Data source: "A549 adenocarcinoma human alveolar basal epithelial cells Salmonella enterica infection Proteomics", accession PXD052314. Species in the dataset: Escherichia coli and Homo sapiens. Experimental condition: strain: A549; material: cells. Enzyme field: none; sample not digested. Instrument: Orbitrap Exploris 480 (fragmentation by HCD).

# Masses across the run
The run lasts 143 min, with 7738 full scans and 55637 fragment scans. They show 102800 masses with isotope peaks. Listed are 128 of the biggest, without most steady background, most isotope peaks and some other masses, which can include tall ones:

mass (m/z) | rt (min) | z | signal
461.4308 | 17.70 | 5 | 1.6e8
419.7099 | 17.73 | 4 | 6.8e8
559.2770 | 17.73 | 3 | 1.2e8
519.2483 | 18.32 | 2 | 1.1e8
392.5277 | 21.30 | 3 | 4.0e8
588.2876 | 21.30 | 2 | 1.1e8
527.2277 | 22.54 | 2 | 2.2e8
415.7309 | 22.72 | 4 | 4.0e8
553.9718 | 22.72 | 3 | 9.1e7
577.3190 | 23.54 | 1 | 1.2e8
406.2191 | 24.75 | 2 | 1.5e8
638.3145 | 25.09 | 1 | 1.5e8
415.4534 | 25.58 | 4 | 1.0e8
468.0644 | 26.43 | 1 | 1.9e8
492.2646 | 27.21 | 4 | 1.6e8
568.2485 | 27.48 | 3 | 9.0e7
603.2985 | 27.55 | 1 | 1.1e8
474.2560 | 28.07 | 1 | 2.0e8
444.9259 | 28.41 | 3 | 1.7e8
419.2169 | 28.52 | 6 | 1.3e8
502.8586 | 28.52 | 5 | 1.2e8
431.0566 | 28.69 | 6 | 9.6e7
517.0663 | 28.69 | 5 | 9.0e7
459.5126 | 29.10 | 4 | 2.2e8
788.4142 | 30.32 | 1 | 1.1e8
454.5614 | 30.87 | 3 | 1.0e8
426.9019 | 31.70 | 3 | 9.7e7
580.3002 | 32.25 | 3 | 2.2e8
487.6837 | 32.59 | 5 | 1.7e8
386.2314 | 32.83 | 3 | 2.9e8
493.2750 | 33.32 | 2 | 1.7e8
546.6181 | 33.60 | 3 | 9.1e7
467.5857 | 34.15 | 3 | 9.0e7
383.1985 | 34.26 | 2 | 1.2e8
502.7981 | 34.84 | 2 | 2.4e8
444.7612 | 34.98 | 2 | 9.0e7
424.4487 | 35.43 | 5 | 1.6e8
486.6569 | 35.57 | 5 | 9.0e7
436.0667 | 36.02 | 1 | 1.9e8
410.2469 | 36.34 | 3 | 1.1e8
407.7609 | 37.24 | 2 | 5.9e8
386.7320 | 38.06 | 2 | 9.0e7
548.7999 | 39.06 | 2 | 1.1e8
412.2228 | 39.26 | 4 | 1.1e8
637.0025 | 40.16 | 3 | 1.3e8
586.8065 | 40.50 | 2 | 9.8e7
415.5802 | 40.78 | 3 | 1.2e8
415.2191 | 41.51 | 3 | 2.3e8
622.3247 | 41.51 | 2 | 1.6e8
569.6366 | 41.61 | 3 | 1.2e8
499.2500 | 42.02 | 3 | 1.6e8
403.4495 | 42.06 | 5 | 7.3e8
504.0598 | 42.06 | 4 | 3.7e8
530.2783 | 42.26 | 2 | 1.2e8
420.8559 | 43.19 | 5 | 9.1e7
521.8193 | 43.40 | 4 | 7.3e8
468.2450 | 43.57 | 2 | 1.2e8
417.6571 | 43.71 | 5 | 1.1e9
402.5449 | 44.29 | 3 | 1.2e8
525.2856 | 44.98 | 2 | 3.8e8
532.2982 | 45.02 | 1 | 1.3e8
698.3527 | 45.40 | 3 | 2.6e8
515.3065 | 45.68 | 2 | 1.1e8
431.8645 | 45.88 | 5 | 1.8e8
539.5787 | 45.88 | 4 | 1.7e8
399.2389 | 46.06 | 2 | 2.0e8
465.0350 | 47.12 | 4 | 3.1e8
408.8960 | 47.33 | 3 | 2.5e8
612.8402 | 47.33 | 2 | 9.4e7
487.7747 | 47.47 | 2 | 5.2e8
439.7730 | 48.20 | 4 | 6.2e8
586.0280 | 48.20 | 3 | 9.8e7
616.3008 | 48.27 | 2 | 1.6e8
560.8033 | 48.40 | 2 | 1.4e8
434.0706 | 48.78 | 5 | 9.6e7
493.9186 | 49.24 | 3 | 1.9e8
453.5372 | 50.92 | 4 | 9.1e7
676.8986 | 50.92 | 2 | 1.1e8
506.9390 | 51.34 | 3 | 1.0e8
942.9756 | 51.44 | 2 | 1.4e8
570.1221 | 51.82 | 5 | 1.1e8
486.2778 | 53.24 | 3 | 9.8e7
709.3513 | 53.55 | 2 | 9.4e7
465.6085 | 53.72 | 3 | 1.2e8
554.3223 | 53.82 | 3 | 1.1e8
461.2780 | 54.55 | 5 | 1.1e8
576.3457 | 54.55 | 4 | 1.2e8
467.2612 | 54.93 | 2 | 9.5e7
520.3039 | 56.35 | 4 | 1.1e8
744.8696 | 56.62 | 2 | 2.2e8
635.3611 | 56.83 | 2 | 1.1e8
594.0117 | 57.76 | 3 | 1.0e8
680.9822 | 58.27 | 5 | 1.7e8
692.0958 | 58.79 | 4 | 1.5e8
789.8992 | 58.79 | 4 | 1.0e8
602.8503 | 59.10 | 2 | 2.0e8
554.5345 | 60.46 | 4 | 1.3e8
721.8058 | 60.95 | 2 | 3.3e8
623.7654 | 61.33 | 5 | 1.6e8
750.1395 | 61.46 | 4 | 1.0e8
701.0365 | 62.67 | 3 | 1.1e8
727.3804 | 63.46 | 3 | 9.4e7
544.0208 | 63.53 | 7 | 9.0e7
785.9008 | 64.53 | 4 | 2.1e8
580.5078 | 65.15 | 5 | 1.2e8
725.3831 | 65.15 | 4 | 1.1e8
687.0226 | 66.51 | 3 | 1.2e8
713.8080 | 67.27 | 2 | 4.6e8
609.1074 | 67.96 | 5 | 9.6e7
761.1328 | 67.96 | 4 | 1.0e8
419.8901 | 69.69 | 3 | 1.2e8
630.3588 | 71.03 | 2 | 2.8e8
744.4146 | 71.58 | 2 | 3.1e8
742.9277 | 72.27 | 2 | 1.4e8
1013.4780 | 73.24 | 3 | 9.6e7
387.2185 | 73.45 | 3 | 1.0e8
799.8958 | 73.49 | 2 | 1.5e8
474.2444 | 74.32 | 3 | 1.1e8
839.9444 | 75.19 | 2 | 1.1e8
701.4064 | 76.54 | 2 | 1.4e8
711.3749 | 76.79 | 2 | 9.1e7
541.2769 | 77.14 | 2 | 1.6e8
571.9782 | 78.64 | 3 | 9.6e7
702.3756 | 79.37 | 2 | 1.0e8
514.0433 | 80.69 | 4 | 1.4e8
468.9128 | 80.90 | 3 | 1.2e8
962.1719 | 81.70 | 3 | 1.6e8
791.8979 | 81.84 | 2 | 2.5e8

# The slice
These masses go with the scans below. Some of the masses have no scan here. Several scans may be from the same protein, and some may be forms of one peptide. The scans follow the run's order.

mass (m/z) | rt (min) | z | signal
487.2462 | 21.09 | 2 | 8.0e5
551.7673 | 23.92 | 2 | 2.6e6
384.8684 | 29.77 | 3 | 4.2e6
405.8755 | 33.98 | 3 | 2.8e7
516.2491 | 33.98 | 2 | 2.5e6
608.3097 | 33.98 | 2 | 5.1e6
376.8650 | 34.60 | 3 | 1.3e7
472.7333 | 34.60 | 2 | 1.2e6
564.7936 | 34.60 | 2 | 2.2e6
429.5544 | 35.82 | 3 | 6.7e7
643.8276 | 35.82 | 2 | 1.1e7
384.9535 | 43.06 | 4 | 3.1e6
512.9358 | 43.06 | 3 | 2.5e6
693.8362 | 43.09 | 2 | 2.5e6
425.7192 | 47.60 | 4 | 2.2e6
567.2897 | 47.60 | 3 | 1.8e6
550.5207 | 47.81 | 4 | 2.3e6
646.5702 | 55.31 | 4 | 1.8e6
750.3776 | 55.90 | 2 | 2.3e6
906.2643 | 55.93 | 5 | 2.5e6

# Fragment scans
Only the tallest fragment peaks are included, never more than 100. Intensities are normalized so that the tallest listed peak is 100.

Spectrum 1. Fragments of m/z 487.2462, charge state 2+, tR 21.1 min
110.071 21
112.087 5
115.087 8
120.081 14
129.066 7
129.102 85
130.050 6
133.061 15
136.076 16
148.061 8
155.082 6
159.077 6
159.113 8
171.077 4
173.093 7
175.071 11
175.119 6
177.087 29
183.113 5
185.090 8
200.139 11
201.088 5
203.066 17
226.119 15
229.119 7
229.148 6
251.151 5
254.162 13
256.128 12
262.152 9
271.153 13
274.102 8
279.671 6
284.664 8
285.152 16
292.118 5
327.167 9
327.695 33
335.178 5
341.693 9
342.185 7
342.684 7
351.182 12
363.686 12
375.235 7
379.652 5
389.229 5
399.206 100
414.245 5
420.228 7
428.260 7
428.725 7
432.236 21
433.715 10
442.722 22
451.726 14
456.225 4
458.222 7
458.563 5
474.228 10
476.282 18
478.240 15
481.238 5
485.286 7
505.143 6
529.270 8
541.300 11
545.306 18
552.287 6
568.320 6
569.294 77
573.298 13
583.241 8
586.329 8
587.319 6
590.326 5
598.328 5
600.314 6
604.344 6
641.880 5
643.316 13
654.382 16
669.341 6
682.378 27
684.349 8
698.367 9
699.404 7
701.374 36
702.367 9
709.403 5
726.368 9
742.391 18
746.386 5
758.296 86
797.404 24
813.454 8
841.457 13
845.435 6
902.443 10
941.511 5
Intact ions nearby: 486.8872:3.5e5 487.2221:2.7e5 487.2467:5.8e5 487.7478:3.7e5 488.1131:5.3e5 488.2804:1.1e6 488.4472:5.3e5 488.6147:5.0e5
Identified fragments:
| m/z | ion |
|---|---|
| 177.087 | y2 |
| 292.118 | y3 |
| 845.435 | y7 |
| 902.443 | y8 |
| 451.726 | y8++ |
| 129.066 | b2 |
| 432.236 | b4 |
| 569.294 | b5 |
| 285.152 | b5++ |
| 682.378 | b6 |
| 341.693 | b6++ |
| 797.404 | b7 |
| 399.206 | b7++ |
| 442.722 | b8++ |
| 159.077 | y2-H2O |
| 274.102 | y3-H2O |
| 433.715 | b8-H2O++ |
| 541.300 | a5 |
| 654.382 | a6 |
| 478.240 | p-H2O++ |
| 110.071 | immonium H |
| 112.087 | immonium R-NH3 |
| 120.081 | immonium F |
Candidates, best first: {"AGFRHIDSA": "very strong, 99%"}
From: Aldo-keto reductase family 1 member C1 (AKR1C1, Q04828) (or a close relative)

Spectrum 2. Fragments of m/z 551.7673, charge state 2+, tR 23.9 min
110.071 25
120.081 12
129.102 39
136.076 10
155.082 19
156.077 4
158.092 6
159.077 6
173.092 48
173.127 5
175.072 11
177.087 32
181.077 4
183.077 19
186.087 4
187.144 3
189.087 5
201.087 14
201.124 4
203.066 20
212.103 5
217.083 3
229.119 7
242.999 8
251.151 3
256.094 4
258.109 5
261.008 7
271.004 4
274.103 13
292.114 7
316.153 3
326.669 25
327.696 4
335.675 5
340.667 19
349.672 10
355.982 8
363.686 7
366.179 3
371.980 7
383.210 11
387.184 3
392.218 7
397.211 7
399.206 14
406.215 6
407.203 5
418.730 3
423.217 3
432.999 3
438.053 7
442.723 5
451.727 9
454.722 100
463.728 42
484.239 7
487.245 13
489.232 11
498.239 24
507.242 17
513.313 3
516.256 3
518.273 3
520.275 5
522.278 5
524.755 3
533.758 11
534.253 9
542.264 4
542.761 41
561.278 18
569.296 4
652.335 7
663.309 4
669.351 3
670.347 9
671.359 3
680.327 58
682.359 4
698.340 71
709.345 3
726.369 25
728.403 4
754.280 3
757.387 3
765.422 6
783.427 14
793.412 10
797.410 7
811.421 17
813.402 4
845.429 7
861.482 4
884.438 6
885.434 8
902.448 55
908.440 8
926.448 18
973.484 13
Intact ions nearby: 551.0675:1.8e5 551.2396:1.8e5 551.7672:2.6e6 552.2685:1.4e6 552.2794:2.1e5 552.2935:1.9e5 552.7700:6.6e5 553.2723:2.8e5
Against scan 1, the neutral mass is about 129.04 Da heavier. Shared peaks include that scan's y2, y3, y7, y8 and y8++. Shifted by that mass, divided by the ion's charge: scan 1's b2 to 258.109 (b3 here), b4 to 561.278 (b5 here), b5 to 698.340 (b6 here), b5++ to 349.672 (b6++ here), b6 to 811.421 (b7 here).
Identified fragments:
| m/z | ion |
|---|---|
| 177.087 | y2 |
| 292.114 | y3 |
| 845.429 | y7 |
| 423.217 | y7++ |
| 902.448 | y8 |
| 451.727 | y8++ |
| 973.484 | y9 |
| 487.245 | y9++ |
| 201.087 | b2 |
| 258.109 | b3 |
| 561.278 | b5 |
| 698.340 | b6 |
| 349.672 | b6++ |
| 811.421 | b7 |
| 406.215 | b7++ |
| 926.448 | b8 |
| 463.728 | b8++ |
| 507.242 | b9++ |
| 159.077 | y2-H2O |
| 274.103 | y3-H2O |
| 387.184 | y4-H2O |
| 884.438 | y8-H2O |
| 442.723 | y8-H2O++ |
| 183.077 | b2-H2O |
| 680.327 | b6-H2O |
| 340.667 | b6-H2O++ |
| 793.412 | b7-H2O |
| 397.211 | b7-H2O++ |
| 908.440 | b8-H2O |
| 454.722 | b8-H2O++ |
| 498.239 | b9-H2O++ |
| 173.092 | a2 |
| 670.347 | a6 |
| 783.427 | a7 |
| 542.761 | p-H2O++ |
| 175.072 | int(DS-CO) |
| 201.124 | int(ID-CO) |
| 203.066 | int(DS) |
| 229.119 | int(ID) |
| 251.151 | int(HI) |
| 316.153 | int(IDS) |
| 366.179 | int(HID) |
| 522.278 | int(RHID) |
| 110.071 | immonium H |
| 120.081 | immonium F |
Candidates, best first: {"EAGFRHIDSA": "very strong, 99%"}
From: Aldo-keto reductase family 1 member C1 (AKR1C1, Q04828) (or a close relative)

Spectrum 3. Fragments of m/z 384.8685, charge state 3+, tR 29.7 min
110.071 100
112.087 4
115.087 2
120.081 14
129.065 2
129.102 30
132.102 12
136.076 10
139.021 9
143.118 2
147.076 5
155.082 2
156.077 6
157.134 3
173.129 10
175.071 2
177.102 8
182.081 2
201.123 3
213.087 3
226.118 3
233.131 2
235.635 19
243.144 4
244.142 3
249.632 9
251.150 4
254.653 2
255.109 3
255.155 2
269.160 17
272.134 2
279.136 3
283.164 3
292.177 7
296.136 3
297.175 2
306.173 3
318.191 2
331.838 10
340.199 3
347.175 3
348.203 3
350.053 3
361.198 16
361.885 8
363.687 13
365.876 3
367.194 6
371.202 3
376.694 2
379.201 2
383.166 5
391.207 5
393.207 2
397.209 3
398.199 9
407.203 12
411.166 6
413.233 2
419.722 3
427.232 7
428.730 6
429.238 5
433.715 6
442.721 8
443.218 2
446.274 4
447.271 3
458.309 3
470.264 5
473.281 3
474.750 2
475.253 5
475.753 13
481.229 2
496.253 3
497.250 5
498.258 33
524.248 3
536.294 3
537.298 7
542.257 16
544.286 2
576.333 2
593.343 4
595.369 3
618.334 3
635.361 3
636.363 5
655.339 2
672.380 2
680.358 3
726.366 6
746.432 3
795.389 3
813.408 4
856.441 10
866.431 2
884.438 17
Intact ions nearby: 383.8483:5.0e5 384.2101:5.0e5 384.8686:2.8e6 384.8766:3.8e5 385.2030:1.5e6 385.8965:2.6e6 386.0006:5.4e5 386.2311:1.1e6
Identified fragments:
| m/z | ion |
|---|---|
| 132.102 | y1 |
| 269.160 | y2 |
| 340.199 | y3 |
| 427.232 | y4 |
| 542.257 | y5 |
| 655.339 | y6 |
| 474.750 | y8++ |
| 361.198 | b3 |
| 498.258 | b4 |
| 249.632 | b4++ |
| 306.173 | b5++ |
| 726.366 | b6 |
| 363.687 | b6++ |
| 813.408 | b7 |
| 407.203 | b7++ |
| 884.438 | b8 |
| 442.721 | b8++ |
| 251.150 | y2-H2O |
| 524.248 | y5-H2O |
| 481.229 | b4-NH3 |
| 795.389 | b7-H2O |
| 398.199 | b7-H2O++ |
| 866.431 | b8-H2O |
| 433.715 | b8-H2O++ |
| 177.102 | a2 |
| 470.264 | a4 |
| 856.441 | a8 |
| 296.136 | int(SAH) |
| 110.071 | immonium H |
| 112.087 | immonium R-NH3 |
| 120.081 | immonium F |
Candidates, best first: {"GFRHIDSAHL": "very strong, 99%"}
From: Aldo-keto reductase family 1 member C1 (AKR1C1, Q04828) (or a close relative)

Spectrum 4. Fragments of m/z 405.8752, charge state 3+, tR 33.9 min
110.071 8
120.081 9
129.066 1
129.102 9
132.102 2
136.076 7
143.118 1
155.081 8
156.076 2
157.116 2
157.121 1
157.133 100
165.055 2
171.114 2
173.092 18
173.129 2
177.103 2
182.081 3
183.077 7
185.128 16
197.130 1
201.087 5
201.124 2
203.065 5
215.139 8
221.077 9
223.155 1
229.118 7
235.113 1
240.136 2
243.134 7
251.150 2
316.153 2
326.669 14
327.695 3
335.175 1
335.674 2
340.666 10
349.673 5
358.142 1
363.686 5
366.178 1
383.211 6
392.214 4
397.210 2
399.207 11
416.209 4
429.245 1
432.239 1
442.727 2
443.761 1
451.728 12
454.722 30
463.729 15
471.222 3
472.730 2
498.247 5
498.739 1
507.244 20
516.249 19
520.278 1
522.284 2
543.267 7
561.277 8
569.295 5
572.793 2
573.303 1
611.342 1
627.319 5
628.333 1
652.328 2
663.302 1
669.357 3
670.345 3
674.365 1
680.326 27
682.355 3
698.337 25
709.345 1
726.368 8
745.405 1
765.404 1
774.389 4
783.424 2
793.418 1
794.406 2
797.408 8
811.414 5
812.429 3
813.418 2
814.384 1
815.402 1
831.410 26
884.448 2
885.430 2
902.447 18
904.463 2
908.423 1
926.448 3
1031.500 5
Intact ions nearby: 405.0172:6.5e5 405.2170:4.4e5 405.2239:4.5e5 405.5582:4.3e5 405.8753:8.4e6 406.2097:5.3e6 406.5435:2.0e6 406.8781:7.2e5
Identified fragments:
| m/z | ion |
|---|---|
| 221.077 | y2 |
| 471.222 | y4 |
| 627.319 | y5 |
| 774.389 | y6 |
| 831.410 | y7 |
| 416.209 | y7++ |
| 902.447 | y8 |
| 451.728 | y8++ |
| 1031.500 | y9 |
| 516.249 | y9++ |
| 572.793 | y10++ |
| 185.128 | b2 |
| 745.405 | b7 |
| 203.065 | y2-H2O |
| 316.153 | y3-H2O |
| 814.384 | y7-NH3 |
| 885.430 | y8-NH3 |
| 442.727 | y8-H2O++ |
| 507.244 | y9-H2O++ |
| 157.133 | a2 |
| 129.066 | int(AG) |
| 173.092 | int(EA-CO) |
| 183.077 | int(EA-H2O) |
| 201.087 | int(EA) |
| 201.124 | int(ID-CO) |
| 215.139 | int(IE-CO) |
| 223.155 | int(HI-CO) |
| 229.118 | int(ID) |
| 243.134 | int(IE) |
| 251.150 | int(HI) |
| 366.178 | int(HID) |
| 432.239 | int(AGFR) |
| 110.071 | immonium H |
| 120.081 | immonium F |
Candidates, best first: {"AIEAGFRHIDS": "very strong, 99%"}
From: Aldo-keto reductase family 1 member C1 (AKR1C1, Q04828) (or a close relative)

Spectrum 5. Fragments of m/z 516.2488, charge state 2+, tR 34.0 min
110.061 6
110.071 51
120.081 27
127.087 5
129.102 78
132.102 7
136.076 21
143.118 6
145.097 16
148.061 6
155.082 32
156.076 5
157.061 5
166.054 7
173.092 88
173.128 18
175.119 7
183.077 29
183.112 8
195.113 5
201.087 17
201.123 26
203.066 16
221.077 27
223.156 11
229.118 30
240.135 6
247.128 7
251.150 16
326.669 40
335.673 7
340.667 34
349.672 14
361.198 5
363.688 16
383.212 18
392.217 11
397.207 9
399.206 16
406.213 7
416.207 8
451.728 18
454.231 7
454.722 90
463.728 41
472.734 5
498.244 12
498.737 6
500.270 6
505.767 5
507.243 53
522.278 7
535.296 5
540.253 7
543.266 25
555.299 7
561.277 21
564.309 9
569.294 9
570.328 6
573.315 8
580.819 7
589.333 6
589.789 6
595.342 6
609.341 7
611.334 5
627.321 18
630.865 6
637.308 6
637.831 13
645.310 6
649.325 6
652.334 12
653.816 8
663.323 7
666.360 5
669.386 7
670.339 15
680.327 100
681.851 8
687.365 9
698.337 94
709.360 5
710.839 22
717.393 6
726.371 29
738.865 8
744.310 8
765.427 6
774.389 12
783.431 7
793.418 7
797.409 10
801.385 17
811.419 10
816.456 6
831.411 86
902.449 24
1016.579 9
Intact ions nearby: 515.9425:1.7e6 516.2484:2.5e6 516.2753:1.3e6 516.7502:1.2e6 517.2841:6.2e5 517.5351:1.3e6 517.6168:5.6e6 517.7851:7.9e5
Compared with scan 2, this peptide measures about 71.04 Da lighter. Recurring here: scan 2's b2, b5, b6, b6++, b7, b7++ and b8++. Moved by the same mass, divided by the ion's charge: scan 2's y3 to 221.077 (y2 here), y7 to 774.389 (y6 here), y8 to 831.411 (y7 here), y8++ to 416.207 (y7++ here), y9 to 902.449 (y8 here).
Identified fragments:
| m/z | ion |
|---|---|
| 221.077 | y2 |
| 627.321 | y5 |
| 774.389 | y6 |
| 831.411 | y7 |
| 416.207 | y7++ |
| 902.449 | y8 |
| 451.728 | y8++ |
| 201.087 | b2 |
| 561.277 | b5 |
| 698.337 | b6 |
| 349.672 | b6++ |
| 811.419 | b7 |
| 406.213 | b7++ |
| 463.728 | b8++ |
| 203.066 | y2-H2O |
| 183.077 | b2-H2O |
| 543.266 | b5-H2O |
| 680.327 | b6-H2O |
| 340.667 | b6-H2O++ |
| 793.418 | b7-H2O |
| 397.207 | b7-H2O++ |
| 454.722 | b8-H2O++ |
| 173.092 | a2 |
| 670.339 | a6 |
| 783.431 | a7 |
| 507.243 | p-H2O++ |
| 201.123 | int(ID-CO) |
| 223.156 | int(HI-CO) |
| 229.118 | int(ID) |
| 251.150 | int(HI) |
| 361.198 | int(GFR) |
| 522.278 | int(RHID) |
| 110.071 | immonium H |
| 120.081 | immonium F |
Candidates, best first: {"EAGFRHIDS": "very strong, 99%"}
From: Aldo-keto reductase family 1 member C1 (AKR1C1, Q04828) (or a close relative)

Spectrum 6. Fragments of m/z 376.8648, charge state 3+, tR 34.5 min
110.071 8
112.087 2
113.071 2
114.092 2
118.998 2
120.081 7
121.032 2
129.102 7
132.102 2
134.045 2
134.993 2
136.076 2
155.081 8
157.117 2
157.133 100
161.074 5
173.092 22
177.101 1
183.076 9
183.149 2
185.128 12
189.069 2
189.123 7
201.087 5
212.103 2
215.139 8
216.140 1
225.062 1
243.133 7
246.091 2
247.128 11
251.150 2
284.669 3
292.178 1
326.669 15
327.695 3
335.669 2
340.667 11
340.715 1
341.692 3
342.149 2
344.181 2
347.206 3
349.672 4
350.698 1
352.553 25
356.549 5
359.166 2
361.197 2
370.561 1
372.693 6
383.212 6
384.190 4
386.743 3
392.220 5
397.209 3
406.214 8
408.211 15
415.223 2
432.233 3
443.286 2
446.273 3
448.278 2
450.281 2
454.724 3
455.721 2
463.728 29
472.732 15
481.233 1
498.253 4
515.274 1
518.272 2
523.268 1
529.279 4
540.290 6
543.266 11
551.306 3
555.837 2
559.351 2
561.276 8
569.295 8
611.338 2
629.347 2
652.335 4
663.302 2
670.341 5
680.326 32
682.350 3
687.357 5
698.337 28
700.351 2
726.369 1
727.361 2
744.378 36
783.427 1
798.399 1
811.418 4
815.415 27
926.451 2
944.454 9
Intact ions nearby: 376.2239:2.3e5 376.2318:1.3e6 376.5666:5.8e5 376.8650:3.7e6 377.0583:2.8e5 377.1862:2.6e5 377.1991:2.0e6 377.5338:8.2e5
Relative to scan 4, this peptide measures about 87.03 Da lighter. Recurring here: that scan's b2. Shifted by that mass: that scan's y2 to 134.045 (y1 here), y4 to 384.190 (y3 here), y5 to 540.290 (y4 here), y6 to 687.357 (y5 here), y7 to 744.378 (y6 here).
Identified fragments:
| m/z | ion |
|---|---|
| 134.045 | y1 |
| 247.128 | y2 |
| 384.190 | y3 |
| 540.290 | y4 |
| 687.357 | y5 |
| 344.181 | y5++ |
| 744.378 | y6 |
| 372.693 | y6++ |
| 815.415 | y7 |
| 408.211 | y7++ |
| 944.454 | y8 |
| 472.732 | y8++ |
| 529.279 | y9++ |
| 185.128 | b2 |
| 335.669 | y5-NH3++ |
| 726.369 | y6-H2O |
| 926.451 | y8-H2O |
| 463.728 | y8-H2O++ |
| 157.133 | a2 |
| 173.092 | int(EA-CO) |
| 183.076 | int(EA-H2O) |
| 201.087 | int(EA) |
| 215.139 | int(IE-CO) |
| 243.133 | int(IE) |
| 251.150 | int(HI) |
| 361.197 | int(GFR) |
| 432.233 | int(AGFR) |
| 498.253 | int(GFRH) |
| 110.071 | immonium H |
| 112.087 | immonium R-NH3 |
| 120.081 | immonium F |
| 216.140 | int(IE-CO) 13C |
Candidates, best first: {"AIEAGFRHID": "very strong, 99%"}
From: Aldo-keto reductase family 1 member C1 (AKR1C1, Q04828) (or a close relative)

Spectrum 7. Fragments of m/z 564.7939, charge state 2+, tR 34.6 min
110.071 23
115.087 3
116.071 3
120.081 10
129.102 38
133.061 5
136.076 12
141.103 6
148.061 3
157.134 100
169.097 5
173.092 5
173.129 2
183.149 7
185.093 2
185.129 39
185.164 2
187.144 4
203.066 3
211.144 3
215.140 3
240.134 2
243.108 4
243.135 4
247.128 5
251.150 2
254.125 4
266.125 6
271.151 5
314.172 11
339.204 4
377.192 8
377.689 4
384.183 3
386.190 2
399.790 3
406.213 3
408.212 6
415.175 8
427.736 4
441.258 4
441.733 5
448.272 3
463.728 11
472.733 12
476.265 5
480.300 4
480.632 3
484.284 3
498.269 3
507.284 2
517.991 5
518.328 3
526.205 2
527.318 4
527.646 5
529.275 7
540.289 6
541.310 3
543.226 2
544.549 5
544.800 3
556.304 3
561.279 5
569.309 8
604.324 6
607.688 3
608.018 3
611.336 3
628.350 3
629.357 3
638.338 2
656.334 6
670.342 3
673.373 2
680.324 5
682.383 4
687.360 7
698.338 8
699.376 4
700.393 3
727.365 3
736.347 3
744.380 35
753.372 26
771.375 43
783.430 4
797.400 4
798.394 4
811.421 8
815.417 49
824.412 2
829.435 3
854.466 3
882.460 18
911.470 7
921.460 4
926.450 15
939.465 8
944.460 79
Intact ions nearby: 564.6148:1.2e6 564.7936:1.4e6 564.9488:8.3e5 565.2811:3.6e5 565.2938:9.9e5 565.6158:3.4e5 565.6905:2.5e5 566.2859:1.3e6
Same neutral mass as scan 6, at another charge and at about the same time. Shared peaks include that scan's y4, y5, y6, y7, y7++, y8, y8++ and y9++.
Identified fragments:
| m/z | ion |
|---|---|
| 247.128 | y2 |
| 540.289 | y4 |
| 687.360 | y5 |
| 744.380 | y6 |
| 815.417 | y7 |
| 408.212 | y7++ |
| 944.460 | y8 |
| 472.733 | y8++ |
| 529.275 | y9++ |
| 185.129 | b2 |
| 314.172 | b3 |
| 882.460 | b8 |
| 441.733 | b8++ |
| 797.400 | y7-H2O |
| 798.394 | y7-NH3 |
| 926.450 | y8-H2O |
| 463.728 | y8-H2O++ |
| 157.134 | a2 |
| 854.466 | a8 |
| 215.140 | int(IE-CO) |
| 243.135 | int(IE) |
| 251.150 | int(HI) |
| 110.071 | immonium H |
| 120.081 | immonium F |
Candidates, best first: {"AIEAGFRHID": "very strong, 99%"}
From: Aldo-keto reductase family 1 member C1 (AKR1C1, Q04828) (or a close relative)
Likely interfering peptide: NRLGQSDPAPLQHQM, charge 3, m/z 564.61; its peaks: b2 271.151, y3 415.175, b4 441.258, y6 753.372, b7 771.375, y7 824.412, y8 921.460, b9 939.465

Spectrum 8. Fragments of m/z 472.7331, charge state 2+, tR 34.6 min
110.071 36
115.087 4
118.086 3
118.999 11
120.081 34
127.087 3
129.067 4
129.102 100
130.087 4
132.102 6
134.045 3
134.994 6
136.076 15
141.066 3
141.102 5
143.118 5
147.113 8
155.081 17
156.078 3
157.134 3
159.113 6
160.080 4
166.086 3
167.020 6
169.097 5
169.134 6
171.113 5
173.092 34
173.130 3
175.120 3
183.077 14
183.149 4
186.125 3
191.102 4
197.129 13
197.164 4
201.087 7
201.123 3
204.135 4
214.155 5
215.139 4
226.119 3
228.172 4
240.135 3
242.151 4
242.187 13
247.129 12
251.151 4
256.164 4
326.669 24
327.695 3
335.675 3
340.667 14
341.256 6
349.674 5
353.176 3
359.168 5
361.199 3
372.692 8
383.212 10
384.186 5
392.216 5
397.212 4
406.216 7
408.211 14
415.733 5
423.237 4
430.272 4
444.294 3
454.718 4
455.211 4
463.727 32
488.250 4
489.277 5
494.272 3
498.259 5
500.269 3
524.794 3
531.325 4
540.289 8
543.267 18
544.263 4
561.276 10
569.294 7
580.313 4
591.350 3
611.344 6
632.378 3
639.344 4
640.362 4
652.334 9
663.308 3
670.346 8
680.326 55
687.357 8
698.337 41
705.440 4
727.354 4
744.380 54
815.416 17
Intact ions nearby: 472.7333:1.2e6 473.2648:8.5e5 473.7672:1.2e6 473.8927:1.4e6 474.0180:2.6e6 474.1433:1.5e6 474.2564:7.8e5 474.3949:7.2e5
Relative to scan 5, the neutral mass is about 87.03 Da lighter. Recurring here: scan 5's b2, b5, b6, b6++ and b7++. Moved by the same mass, divided by the ion's charge: that scan's y2 to 134.045 (y1 here), y5 to 540.289 (y4 here), y6 to 687.357 (y5 here), y7 to 744.380 (y6 here), y7++ to 372.692 (y6++ here).
Identified fragments:
| m/z | ion |
|---|---|
| 134.045 | y1 |
| 247.129 | y2 |
| 384.186 | y3 |
| 540.289 | y4 |
| 687.357 | y5 |
| 744.380 | y6 |
| 372.692 | y6++ |
| 815.416 | y7 |
| 408.211 | y7++ |
| 201.087 | b2 |
| 561.276 | b5 |
| 698.337 | b6 |
| 349.674 | b6++ |
| 406.216 | b7++ |
| 727.354 | y6-NH3 |
| 183.077 | b2-H2O |
| 543.267 | b5-H2O |
| 680.326 | b6-H2O |
| 340.667 | b6-H2O++ |
| 397.212 | b7-H2O++ |
| 173.092 | a2 |
| 670.346 | a6 |
| 463.727 | p-H2O++ |
| 129.067 | int(AG) |
| 251.151 | int(HI) |
| 361.199 | int(GFR) |
| 498.259 | int(GFRH) |
| 110.071 | immonium H |
| 120.081 | immonium F |
Candidates, best first: {"EAGFRHID": "very strong, 99%"}
From: Aldo-keto reductase family 1 member C1 (AKR1C1, Q04828) (or a close relative)

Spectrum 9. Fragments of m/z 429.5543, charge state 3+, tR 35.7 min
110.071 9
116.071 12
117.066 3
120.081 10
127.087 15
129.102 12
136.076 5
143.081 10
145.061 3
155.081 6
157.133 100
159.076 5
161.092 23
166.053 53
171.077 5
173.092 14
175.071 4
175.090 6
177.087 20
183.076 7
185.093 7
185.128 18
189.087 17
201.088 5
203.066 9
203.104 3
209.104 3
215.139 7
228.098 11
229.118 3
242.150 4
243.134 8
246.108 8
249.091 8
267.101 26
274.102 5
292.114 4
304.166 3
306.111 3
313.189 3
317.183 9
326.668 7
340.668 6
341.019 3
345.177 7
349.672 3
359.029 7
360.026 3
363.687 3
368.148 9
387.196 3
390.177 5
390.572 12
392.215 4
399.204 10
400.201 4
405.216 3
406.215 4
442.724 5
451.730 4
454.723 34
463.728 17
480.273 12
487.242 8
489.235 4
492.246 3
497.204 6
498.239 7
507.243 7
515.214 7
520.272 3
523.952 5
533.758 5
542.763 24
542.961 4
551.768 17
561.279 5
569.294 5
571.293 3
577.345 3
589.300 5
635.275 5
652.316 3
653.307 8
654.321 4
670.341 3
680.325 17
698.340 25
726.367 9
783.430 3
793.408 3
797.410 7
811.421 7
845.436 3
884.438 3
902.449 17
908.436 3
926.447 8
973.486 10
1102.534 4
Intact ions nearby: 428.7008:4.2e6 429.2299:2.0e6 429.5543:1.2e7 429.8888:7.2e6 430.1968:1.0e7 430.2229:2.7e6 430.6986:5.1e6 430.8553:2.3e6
Against scan 4, this peptide measures about 71.04 Da heavier. Recurring here: that scan's b2. Moved by the same mass, divided by the ion's charge: scan 4's y2 to 292.114 (y3 here), y6 to 845.436 (y7 here), y7 to 902.449 (y8 here), y7++ to 451.730 (y8++ here), y8 to 973.486 (y9 here).
Identified fragments:
| m/z | ion |
|---|---|
| 177.087 | y2 |
| 292.114 | y3 |
| 845.436 | y7 |
| 902.449 | y8 |
| 451.730 | y8++ |
| 973.486 | y9 |
| 487.242 | y9++ |
| 1102.534 | y10 |
| 551.768 | y10++ |
| 185.128 | b2 |
| 589.300 | b6 |
| 159.076 | y2-H2O |
| 274.102 | y3-H2O |
| 884.438 | y8-H2O |
| 442.724 | y8-H2O++ |
| 542.763 | y10-H2O++ |
| 571.293 | b6-H2O |
| 157.133 | a2 |
| 110.071 | immonium H |
| 120.081 | immonium F |
Candidates, best first: {"AIEAGFRHIDSA": "very strong, 99%"}
From: Aldo-keto reductase family 1 member C1 (AKR1C1, Q04828) (or a close relative)

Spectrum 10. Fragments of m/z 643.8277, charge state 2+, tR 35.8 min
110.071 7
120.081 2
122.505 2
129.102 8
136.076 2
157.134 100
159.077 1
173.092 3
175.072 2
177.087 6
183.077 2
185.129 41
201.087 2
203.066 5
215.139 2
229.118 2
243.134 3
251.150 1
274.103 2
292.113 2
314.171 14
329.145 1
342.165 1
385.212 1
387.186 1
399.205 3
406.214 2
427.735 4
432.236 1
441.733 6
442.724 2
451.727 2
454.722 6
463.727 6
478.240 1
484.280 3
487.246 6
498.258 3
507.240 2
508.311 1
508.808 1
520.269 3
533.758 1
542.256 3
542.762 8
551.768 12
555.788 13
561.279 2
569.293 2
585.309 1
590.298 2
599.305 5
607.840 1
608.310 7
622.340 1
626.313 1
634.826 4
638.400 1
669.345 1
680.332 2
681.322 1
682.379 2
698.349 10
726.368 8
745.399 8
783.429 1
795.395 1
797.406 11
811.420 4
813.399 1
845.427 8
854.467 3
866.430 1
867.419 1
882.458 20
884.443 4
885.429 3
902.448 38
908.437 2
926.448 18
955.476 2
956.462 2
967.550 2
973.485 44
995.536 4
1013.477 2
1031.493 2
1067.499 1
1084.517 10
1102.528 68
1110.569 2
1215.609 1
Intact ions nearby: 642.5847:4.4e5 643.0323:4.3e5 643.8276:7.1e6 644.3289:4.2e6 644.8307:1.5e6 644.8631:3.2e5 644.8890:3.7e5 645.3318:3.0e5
The same neutral mass as scan 9, in a different charge state and at about the same time. Recurring here: scan 9's y3, y7, y8, y8++, y9, y9++, y10 and y10++.
Identified fragments:
| m/z | ion |
|---|---|
| 177.087 | y2 |
| 292.113 | y3 |
| 542.256 | y5 |
| 845.427 | y7 |
| 902.448 | y8 |
| 451.727 | y8++ |
| 973.485 | y9 |
| 487.246 | y9++ |
| 1102.528 | y10 |
| 551.768 | y10++ |
| 1215.609 | y11 |
| 608.310 | y11++ |
| 185.129 | b2 |
| 314.171 | b3 |
| 385.212 | b4 |
| 745.399 | b7 |
| 882.458 | b8 |
| 441.733 | b8++ |
| 995.536 | b9 |
| 1110.569 | b10 |
| 555.788 | b10++ |
| 599.305 | b11++ |
| 159.077 | y2-H2O |
| 274.103 | y3-H2O |
| 387.186 | y4-H2O |
| 884.443 | y8-H2O |
| 885.429 | y8-NH3 |
| 442.724 | y8-H2O++ |
| 955.476 | y9-H2O |
| 956.462 | y9-NH3 |
| 478.240 | y9-H2O++ |
| 1084.517 | y10-H2O |
| 542.762 | y10-H2O++ |
| 590.298 | b11-H2O++ |
| 157.134 | a2 |
| 854.467 | a8 |
| 967.550 | a9 |
| 634.826 | p-H2O++ |
| 173.092 | int(EA-CO) |
| 175.072 | int(DS-CO) |
| 183.077 | int(EA-H2O) |
| 201.087 | int(EA) |
| 203.066 | int(DS) |
| 215.139 | int(IE-CO) |
| 229.118 | int(ID) |
| 243.134 | int(IE) |
| 251.150 | int(HI) |
| 432.236 | int(AGFR) |
| 498.258 | int(GFRH) |
| 110.071 | immonium H |
| 120.081 | immonium F |
Candidates, best first: {"AIEAGFRHIDSA": "very strong, 99%"}
From: Aldo-keto reductase family 1 member C1 (AKR1C1, Q04828) (or a close relative)

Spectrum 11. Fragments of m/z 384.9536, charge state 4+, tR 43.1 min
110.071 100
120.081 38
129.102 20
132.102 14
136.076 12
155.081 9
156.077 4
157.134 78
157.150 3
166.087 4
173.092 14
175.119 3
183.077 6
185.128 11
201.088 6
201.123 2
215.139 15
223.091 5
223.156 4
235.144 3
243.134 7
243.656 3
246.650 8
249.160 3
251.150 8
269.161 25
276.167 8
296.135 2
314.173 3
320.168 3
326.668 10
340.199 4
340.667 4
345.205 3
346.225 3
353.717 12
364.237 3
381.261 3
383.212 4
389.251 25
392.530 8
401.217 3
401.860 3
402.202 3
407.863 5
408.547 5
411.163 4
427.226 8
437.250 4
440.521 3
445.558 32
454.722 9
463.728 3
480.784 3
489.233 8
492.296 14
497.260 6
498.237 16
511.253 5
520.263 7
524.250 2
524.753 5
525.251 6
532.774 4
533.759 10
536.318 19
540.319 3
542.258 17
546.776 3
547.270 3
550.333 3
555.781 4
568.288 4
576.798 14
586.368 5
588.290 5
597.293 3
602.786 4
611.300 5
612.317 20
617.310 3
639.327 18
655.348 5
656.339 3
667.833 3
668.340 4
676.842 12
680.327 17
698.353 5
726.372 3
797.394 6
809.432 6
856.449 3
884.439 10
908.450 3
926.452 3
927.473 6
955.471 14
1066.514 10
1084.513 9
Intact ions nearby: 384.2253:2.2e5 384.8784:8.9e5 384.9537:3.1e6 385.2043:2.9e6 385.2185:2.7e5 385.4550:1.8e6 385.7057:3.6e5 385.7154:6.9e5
Against scan 9, the neutral mass is about 250.14 Da heavier. The peaks in common include scan 9's b2. Shifted by that mass, divided by the ion's charge: scan 9's y2 to 427.226 (y4 here), y3 to 542.258 (y5 here), y8++ to 576.798 (y10++ here), y9++ to 612.317 (y11++ here), y10++ to 676.842 (y12++ here).
Identified fragments:
| m/z | ion |
|---|---|
| 132.102 | y1 |
| 269.161 | y2 |
| 340.199 | y3 |
| 427.226 | y4 |
| 542.258 | y5 |
| 655.348 | y6 |
| 576.798 | y10++ |
| 612.317 | y11++ |
| 408.547 | y11+++ |
| 676.842 | y12++ |
| 185.128 | b2 |
| 314.173 | b3 |
| 555.781 | b10++ |
| 251.150 | y2-H2O |
| 524.250 | y5-H2O |
| 568.288 | y10-NH3++ |
| 667.833 | y12-H2O++ |
| 546.776 | b10-H2O++ |
| 547.270 | b10-NH3++ |
| 157.134 | a2 |
| 173.092 | int(EA-CO) |
| 183.077 | int(EA-H2O) |
| 201.088 | int(EA) |
| 215.139 | int(IE-CO) |
| 243.134 | int(IE) |
| 296.135 | int(SAH) |
| 411.163 | int(DSAH) |
| 110.071 | immonium H |
| 120.081 | immonium F |
| 668.340 | y12-H2O++ 13C |
Candidates, best first: {"AIEAGFRHIDSAHL": "very strong, 99%"}
From: Aldo-keto reductase family 1 member C1 (AKR1C1, Q04828) (or a close relative)

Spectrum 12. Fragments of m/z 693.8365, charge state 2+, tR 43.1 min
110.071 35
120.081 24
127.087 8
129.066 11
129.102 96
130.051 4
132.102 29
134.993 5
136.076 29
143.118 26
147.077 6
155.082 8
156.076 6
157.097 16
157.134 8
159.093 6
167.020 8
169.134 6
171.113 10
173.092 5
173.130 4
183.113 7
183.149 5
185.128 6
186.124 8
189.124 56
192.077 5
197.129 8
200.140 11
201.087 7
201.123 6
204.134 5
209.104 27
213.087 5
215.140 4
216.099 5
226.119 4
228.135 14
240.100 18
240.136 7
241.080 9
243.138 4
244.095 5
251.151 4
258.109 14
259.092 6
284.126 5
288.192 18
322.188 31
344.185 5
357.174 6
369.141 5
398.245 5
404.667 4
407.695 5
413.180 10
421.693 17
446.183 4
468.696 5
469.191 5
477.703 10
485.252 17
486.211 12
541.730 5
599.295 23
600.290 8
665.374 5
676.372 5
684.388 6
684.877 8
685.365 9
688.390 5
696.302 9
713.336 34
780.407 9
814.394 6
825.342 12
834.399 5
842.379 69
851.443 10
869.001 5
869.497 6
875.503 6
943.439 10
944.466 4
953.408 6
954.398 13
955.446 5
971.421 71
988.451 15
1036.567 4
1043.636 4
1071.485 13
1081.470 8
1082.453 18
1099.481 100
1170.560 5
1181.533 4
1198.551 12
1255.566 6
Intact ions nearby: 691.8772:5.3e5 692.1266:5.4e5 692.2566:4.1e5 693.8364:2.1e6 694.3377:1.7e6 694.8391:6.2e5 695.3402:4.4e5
Identified fragments:
| m/z | ion |
|---|---|
| 132.102 | y1 |
| 189.124 | y2 |
| 288.192 | y3 |
| 209.104 | b2 |
| 322.188 | b3 |
| 485.252 | b4 |
| 599.295 | b5 |
| 713.336 | b6 |
| 357.174 | b6++ |
| 842.379 | b7 |
| 421.693 | b7++ |
| 971.421 | b8 |
| 486.211 | b8++ |
| 1099.481 | b9 |
| 1198.551 | b10 |
| 1255.566 | b11 |
| 171.113 | y2-H2O |
| 413.180 | b7-NH3++ |
| 953.408 | b8-H2O |
| 954.398 | b8-NH3 |
| 477.703 | b8-NH3++ |
| 1081.470 | b9-H2O |
| 1082.453 | b9-NH3 |
| 541.730 | b9-NH3++ |
| 1181.533 | b10-NH3 |
| 1071.485 | a9 |
| 1170.560 | a10 |
| 129.102 | int(VG-CO) |
| 157.097 | int(VG) |
| 200.140 | int(QV-CO) |
| 216.099 | int(NE-CO) |
| 228.135 | int(QV) |
| 240.100 | int(EQ-H2O) |
| 241.080 | int(EE-H2O) |
| 244.095 | int(NE) |
| 251.151 | int(HL) |
| 258.109 | int(EQ) |
| 259.092 | int(EE) |
| 110.071 | immonium H |
| 136.076 | immonium Y |
Candidates, best first: {"AHLYNNEEQVGL": "very strong, 99%"}
From: Aldo-keto reductase family 1 member C1 (AKR1C1, Q04828) (or a close relative)

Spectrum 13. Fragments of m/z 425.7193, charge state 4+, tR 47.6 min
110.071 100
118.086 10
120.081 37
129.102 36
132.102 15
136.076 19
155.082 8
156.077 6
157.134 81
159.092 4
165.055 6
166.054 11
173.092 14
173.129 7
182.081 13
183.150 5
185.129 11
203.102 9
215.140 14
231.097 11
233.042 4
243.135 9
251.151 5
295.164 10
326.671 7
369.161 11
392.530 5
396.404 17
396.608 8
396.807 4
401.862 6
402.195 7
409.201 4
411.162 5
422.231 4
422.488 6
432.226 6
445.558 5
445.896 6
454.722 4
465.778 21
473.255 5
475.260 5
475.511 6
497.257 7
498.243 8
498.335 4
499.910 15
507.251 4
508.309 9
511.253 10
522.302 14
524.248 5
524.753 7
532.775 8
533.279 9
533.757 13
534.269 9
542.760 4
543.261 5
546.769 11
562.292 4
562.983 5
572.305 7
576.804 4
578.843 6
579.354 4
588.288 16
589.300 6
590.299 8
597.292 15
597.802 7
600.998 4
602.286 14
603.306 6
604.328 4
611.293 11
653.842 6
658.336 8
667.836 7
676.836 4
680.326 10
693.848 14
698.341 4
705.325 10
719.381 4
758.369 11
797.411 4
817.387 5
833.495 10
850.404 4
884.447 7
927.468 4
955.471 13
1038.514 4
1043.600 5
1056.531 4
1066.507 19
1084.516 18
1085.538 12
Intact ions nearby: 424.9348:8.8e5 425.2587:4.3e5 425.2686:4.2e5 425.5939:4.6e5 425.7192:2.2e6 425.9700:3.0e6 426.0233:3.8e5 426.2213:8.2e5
Against scan 11, the neutral mass is about 163.06 Da heavier. Shared peaks include scan 11's b2. Moved by the same mass, divided by the ion's charge: scan 11's y1 to 295.164 (y2 here), y2 to 432.226 (y3 here), y4 to 590.299 (y5 here), y5 to 705.325 (y6 here), y10++ to 658.336 (y11++ here).
Identified fragments:
| m/z | ion |
|---|---|
| 182.081 | y1 |
| 295.164 | y2 |
| 432.226 | y3 |
| 590.299 | y5 |
| 705.325 | y6 |
| 955.471 | y8 |
| 658.336 | y11++ |
| 693.848 | y12++ |
| 758.369 | y13++ |
| 185.129 | b2 |
| 589.300 | b6 |
| 157.134 | a2 |
| 411.162 | int(DSAH) |
| 110.071 | immonium H |
| 120.081 | immonium F |
| 136.076 | immonium Y |
Candidates, best first: {"AIEAGFRHIDSAHLY": "very strong, 99%"}
From: Aldo-keto reductase family 1 member C1 (AKR1C1, Q04828) (or a close relative)

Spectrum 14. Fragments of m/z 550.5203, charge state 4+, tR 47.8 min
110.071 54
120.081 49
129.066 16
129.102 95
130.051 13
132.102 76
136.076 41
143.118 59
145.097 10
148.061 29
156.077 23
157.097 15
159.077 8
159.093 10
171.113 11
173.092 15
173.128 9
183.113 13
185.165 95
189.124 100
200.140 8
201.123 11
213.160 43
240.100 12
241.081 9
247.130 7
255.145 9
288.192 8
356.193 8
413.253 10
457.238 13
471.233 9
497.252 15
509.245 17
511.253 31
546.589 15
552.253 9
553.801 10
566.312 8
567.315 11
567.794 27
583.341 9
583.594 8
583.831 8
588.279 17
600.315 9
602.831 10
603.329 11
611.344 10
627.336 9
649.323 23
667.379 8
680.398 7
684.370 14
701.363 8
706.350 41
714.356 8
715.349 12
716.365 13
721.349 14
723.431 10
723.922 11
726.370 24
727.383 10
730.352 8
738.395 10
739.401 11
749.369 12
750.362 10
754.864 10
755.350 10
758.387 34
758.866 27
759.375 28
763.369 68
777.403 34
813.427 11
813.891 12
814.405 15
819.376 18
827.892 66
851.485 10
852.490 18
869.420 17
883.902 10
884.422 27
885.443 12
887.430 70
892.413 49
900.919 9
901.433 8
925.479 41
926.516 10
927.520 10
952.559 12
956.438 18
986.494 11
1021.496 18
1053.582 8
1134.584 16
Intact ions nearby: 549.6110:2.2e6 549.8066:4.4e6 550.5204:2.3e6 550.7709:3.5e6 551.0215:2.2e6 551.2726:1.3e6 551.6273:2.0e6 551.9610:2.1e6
Against scan 12, this peptide measures about 812.39 Da heavier. The peaks in common include that scan's y1, y2 and y3. Moved by the same mass, divided by the ion's charge: scan 12's b2 to 1021.496 (b9 here), b3 to 1134.584 (b10 here), b6++ to 763.369 (b13++ here), b7++ to 827.892 (b14++ here), b8++ to 892.413 (b15++ here).
Identified fragments:
| m/z | ion |
|---|---|
| 132.102 | y1 |
| 189.124 | y2 |
| 288.192 | y3 |
| 611.344 | b5 |
| 726.370 | b6 |
| 1021.496 | b9 |
| 511.253 | b9++ |
| 1134.584 | b10 |
| 567.794 | b10++ |
| 649.323 | b11++ |
| 706.350 | b12++ |
| 471.233 | b12+++ |
| 763.369 | b13++ |
| 509.245 | b13+++ |
| 827.892 | b14++ |
| 892.413 | b15++ |
| 956.438 | b16++ |
| 171.113 | y2-H2O |
| 754.864 | b13-NH3++ |
| 819.376 | b14-NH3++ |
| 883.902 | b15-NH3++ |
| 110.071 | immonium H |
| 120.081 | immonium F |
| 136.076 | immonium Y |
Candidates, best first: {"GFRHIDSAHLYNNEEQVGL": "very strong, 99%"}
From: Aldo-keto reductase family 1 member C1 (AKR1C1, Q04828) (or a close relative)
Likely interfering peptide: IVEGLMTTVH, charge 2, m/z 550.30; its peaks: y1 156.077, b2 213.160, y2 255.145, y3 356.193, y4 457.238, y5 588.279, y6 701.363, y7 758.387, y8 887.430, y9 986.494

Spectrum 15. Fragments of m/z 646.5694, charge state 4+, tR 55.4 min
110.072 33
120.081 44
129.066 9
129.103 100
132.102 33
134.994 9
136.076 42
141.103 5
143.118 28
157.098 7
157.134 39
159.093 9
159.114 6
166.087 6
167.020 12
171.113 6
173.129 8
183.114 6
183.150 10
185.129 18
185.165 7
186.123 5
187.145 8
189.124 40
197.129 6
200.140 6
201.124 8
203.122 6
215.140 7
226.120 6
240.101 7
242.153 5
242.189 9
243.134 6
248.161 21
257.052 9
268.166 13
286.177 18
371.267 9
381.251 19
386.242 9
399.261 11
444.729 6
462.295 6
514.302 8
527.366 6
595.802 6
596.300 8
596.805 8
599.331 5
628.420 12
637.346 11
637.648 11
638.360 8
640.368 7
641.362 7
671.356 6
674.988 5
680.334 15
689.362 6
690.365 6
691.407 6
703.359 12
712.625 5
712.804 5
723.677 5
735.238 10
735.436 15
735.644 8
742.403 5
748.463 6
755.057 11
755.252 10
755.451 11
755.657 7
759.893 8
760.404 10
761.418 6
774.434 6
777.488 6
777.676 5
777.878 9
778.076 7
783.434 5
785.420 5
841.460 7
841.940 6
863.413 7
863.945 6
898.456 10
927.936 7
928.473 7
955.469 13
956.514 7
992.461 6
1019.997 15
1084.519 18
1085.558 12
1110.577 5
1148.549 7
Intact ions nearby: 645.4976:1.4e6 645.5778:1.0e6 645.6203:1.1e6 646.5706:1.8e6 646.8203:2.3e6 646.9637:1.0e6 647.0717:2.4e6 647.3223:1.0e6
Against scan 14, the neutral mass is about 384.20 Da heavier. The peaks in common include scan 14's y1 and y2. Shifted by that mass, divided by the ion's charge: scan 14's b6 to 1110.577 (b10 here), b9++ to 703.359 (b13++ here), b10++ to 759.893 (b14++ here), b12++ to 898.456 (b16++ here), b13++ to 955.469 (b17++ here).
Identified fragments:
| m/z | ion |
|---|---|
| 132.102 | y1 |
| 189.124 | y2 |
| 185.129 | b2 |
| 1110.577 | b10 |
| 703.359 | b13++ |
| 759.893 | b14++ |
| 898.456 | b16++ |
| 955.469 | b17++ |
| 1019.997 | b18++ |
| 680.334 | b18+++ |
| 1084.519 | b19++ |
| 1148.549 | b20++ |
| 171.113 | y2-H2O |
| 157.134 | a2 |
| 286.177 | a3 |
| 110.072 | immonium H |
| 120.081 | immonium F |
| 136.076 | immonium Y |
Candidates, best first: {"AIEAGFRHIDSAHLYNNEEQVGL": "very strong, 99%"}
From: Aldo-keto reductase family 1 member C1 (AKR1C1, Q04828) (or a close relative)

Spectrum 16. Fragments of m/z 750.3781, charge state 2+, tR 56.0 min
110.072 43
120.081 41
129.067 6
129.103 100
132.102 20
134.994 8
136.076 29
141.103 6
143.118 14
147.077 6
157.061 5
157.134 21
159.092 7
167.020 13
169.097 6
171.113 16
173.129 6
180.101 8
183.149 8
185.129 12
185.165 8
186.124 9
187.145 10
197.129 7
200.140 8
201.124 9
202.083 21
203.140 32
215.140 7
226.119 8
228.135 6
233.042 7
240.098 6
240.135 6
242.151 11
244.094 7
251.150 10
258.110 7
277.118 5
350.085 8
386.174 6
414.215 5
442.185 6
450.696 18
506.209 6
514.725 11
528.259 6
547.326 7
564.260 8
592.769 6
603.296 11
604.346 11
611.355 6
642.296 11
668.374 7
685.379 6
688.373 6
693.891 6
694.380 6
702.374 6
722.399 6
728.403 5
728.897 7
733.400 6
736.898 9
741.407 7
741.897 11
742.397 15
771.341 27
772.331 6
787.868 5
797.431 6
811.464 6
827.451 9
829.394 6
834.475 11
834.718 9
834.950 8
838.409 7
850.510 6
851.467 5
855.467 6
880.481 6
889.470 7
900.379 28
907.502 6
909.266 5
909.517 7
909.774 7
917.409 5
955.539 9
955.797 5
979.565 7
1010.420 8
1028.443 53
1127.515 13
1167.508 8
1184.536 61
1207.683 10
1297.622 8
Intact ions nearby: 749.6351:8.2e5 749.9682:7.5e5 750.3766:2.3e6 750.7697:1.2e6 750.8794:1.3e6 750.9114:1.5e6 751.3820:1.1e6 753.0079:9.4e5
Identified fragments:
| m/z | ion |
|---|---|
| 132.102 | y1 |
| 203.140 | y2 |
| 251.150 | b2 |
| 414.215 | b3 |
| 528.259 | b4 |
| 642.296 | b5 |
| 771.341 | b6 |
| 386.174 | b6++ |
| 900.379 | b7 |
| 450.696 | b7++ |
| 1028.443 | b8 |
| 514.725 | b8++ |
| 1127.515 | b9 |
| 564.260 | b9++ |
| 1184.536 | b10 |
| 592.769 | b10++ |
| 1297.622 | b11 |
| 185.129 | y2-H2O |
| 442.185 | b7-NH3++ |
| 506.209 | b8-NH3++ |
| 1167.508 | b10-NH3 |
| 242.151 | int(GLA) |
| 110.072 | immonium H |
| 136.076 | immonium Y |
Candidates, best first: {"HLYNNEEQVGLAI": "very strong, 99%"}
From: Aldo-keto reductase family 1 member C1 (AKR1C1, Q04828) (or a close relative)

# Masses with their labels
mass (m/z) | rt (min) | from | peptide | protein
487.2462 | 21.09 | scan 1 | AGFRHIDSA | AKR1C1 (or a close relative)
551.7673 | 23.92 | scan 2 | EAGFRHIDSA | AKR1C1 (or a close relative)
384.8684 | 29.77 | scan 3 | GFRHIDSAHL | AKR1C1 (or a close relative)
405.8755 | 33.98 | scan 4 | AIEAGFRHIDS | AKR1C1 (or a close relative)
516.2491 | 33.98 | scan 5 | EAGFRHIDS | AKR1C1 (or a close relative)
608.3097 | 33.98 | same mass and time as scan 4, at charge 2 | AIEAGFRHIDS | AKR1C1 (or a close relative)
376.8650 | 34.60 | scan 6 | AIEAGFRHID | AKR1C1 (or a close relative)
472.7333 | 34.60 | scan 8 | EAGFRHID | AKR1C1 (or a close relative)
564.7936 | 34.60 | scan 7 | AIEAGFRHID | AKR1C1 (or a close relative)
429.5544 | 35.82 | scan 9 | AIEAGFRHIDSA | AKR1C1 (or a close relative)
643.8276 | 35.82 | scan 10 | AIEAGFRHIDSA | AKR1C1 (or a close relative)
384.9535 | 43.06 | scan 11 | AIEAGFRHIDSAHL | AKR1C1 (or a close relative)
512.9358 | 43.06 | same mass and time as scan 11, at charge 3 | AIEAGFRHIDSAHL | AKR1C1 (or a close relative)
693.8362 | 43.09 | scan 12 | AHLYNNEEQVGL | AKR1C1 (or a close relative)
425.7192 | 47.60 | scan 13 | AIEAGFRHIDSAHLY | AKR1C1 (or a close relative)
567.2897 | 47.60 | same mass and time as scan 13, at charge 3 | AIEAGFRHIDSAHLY | AKR1C1 (or a close relative)
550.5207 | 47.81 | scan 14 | GFRHIDSAHLYNNEEQVGL | AKR1C1 (or a close relative)
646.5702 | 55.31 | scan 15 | AIEAGFRHIDSAHLYNNEEQVGL | AKR1C1 (or a close relative)
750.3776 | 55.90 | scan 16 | HLYNNEEQVGLAI | AKR1C1 (or a close relative)
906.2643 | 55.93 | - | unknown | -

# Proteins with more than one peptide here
- Scans 1, 2, 3, 4, 5, 6, 7, 8, 9, 10, 11, 12, 13, 14, 15 and 16: 14 peptides of Aldo-keto reductase family 1 member C1 (AKR1C1, Q04828). These scans cover residues 41-65 of its 323 residues. Each could also come from a close relative.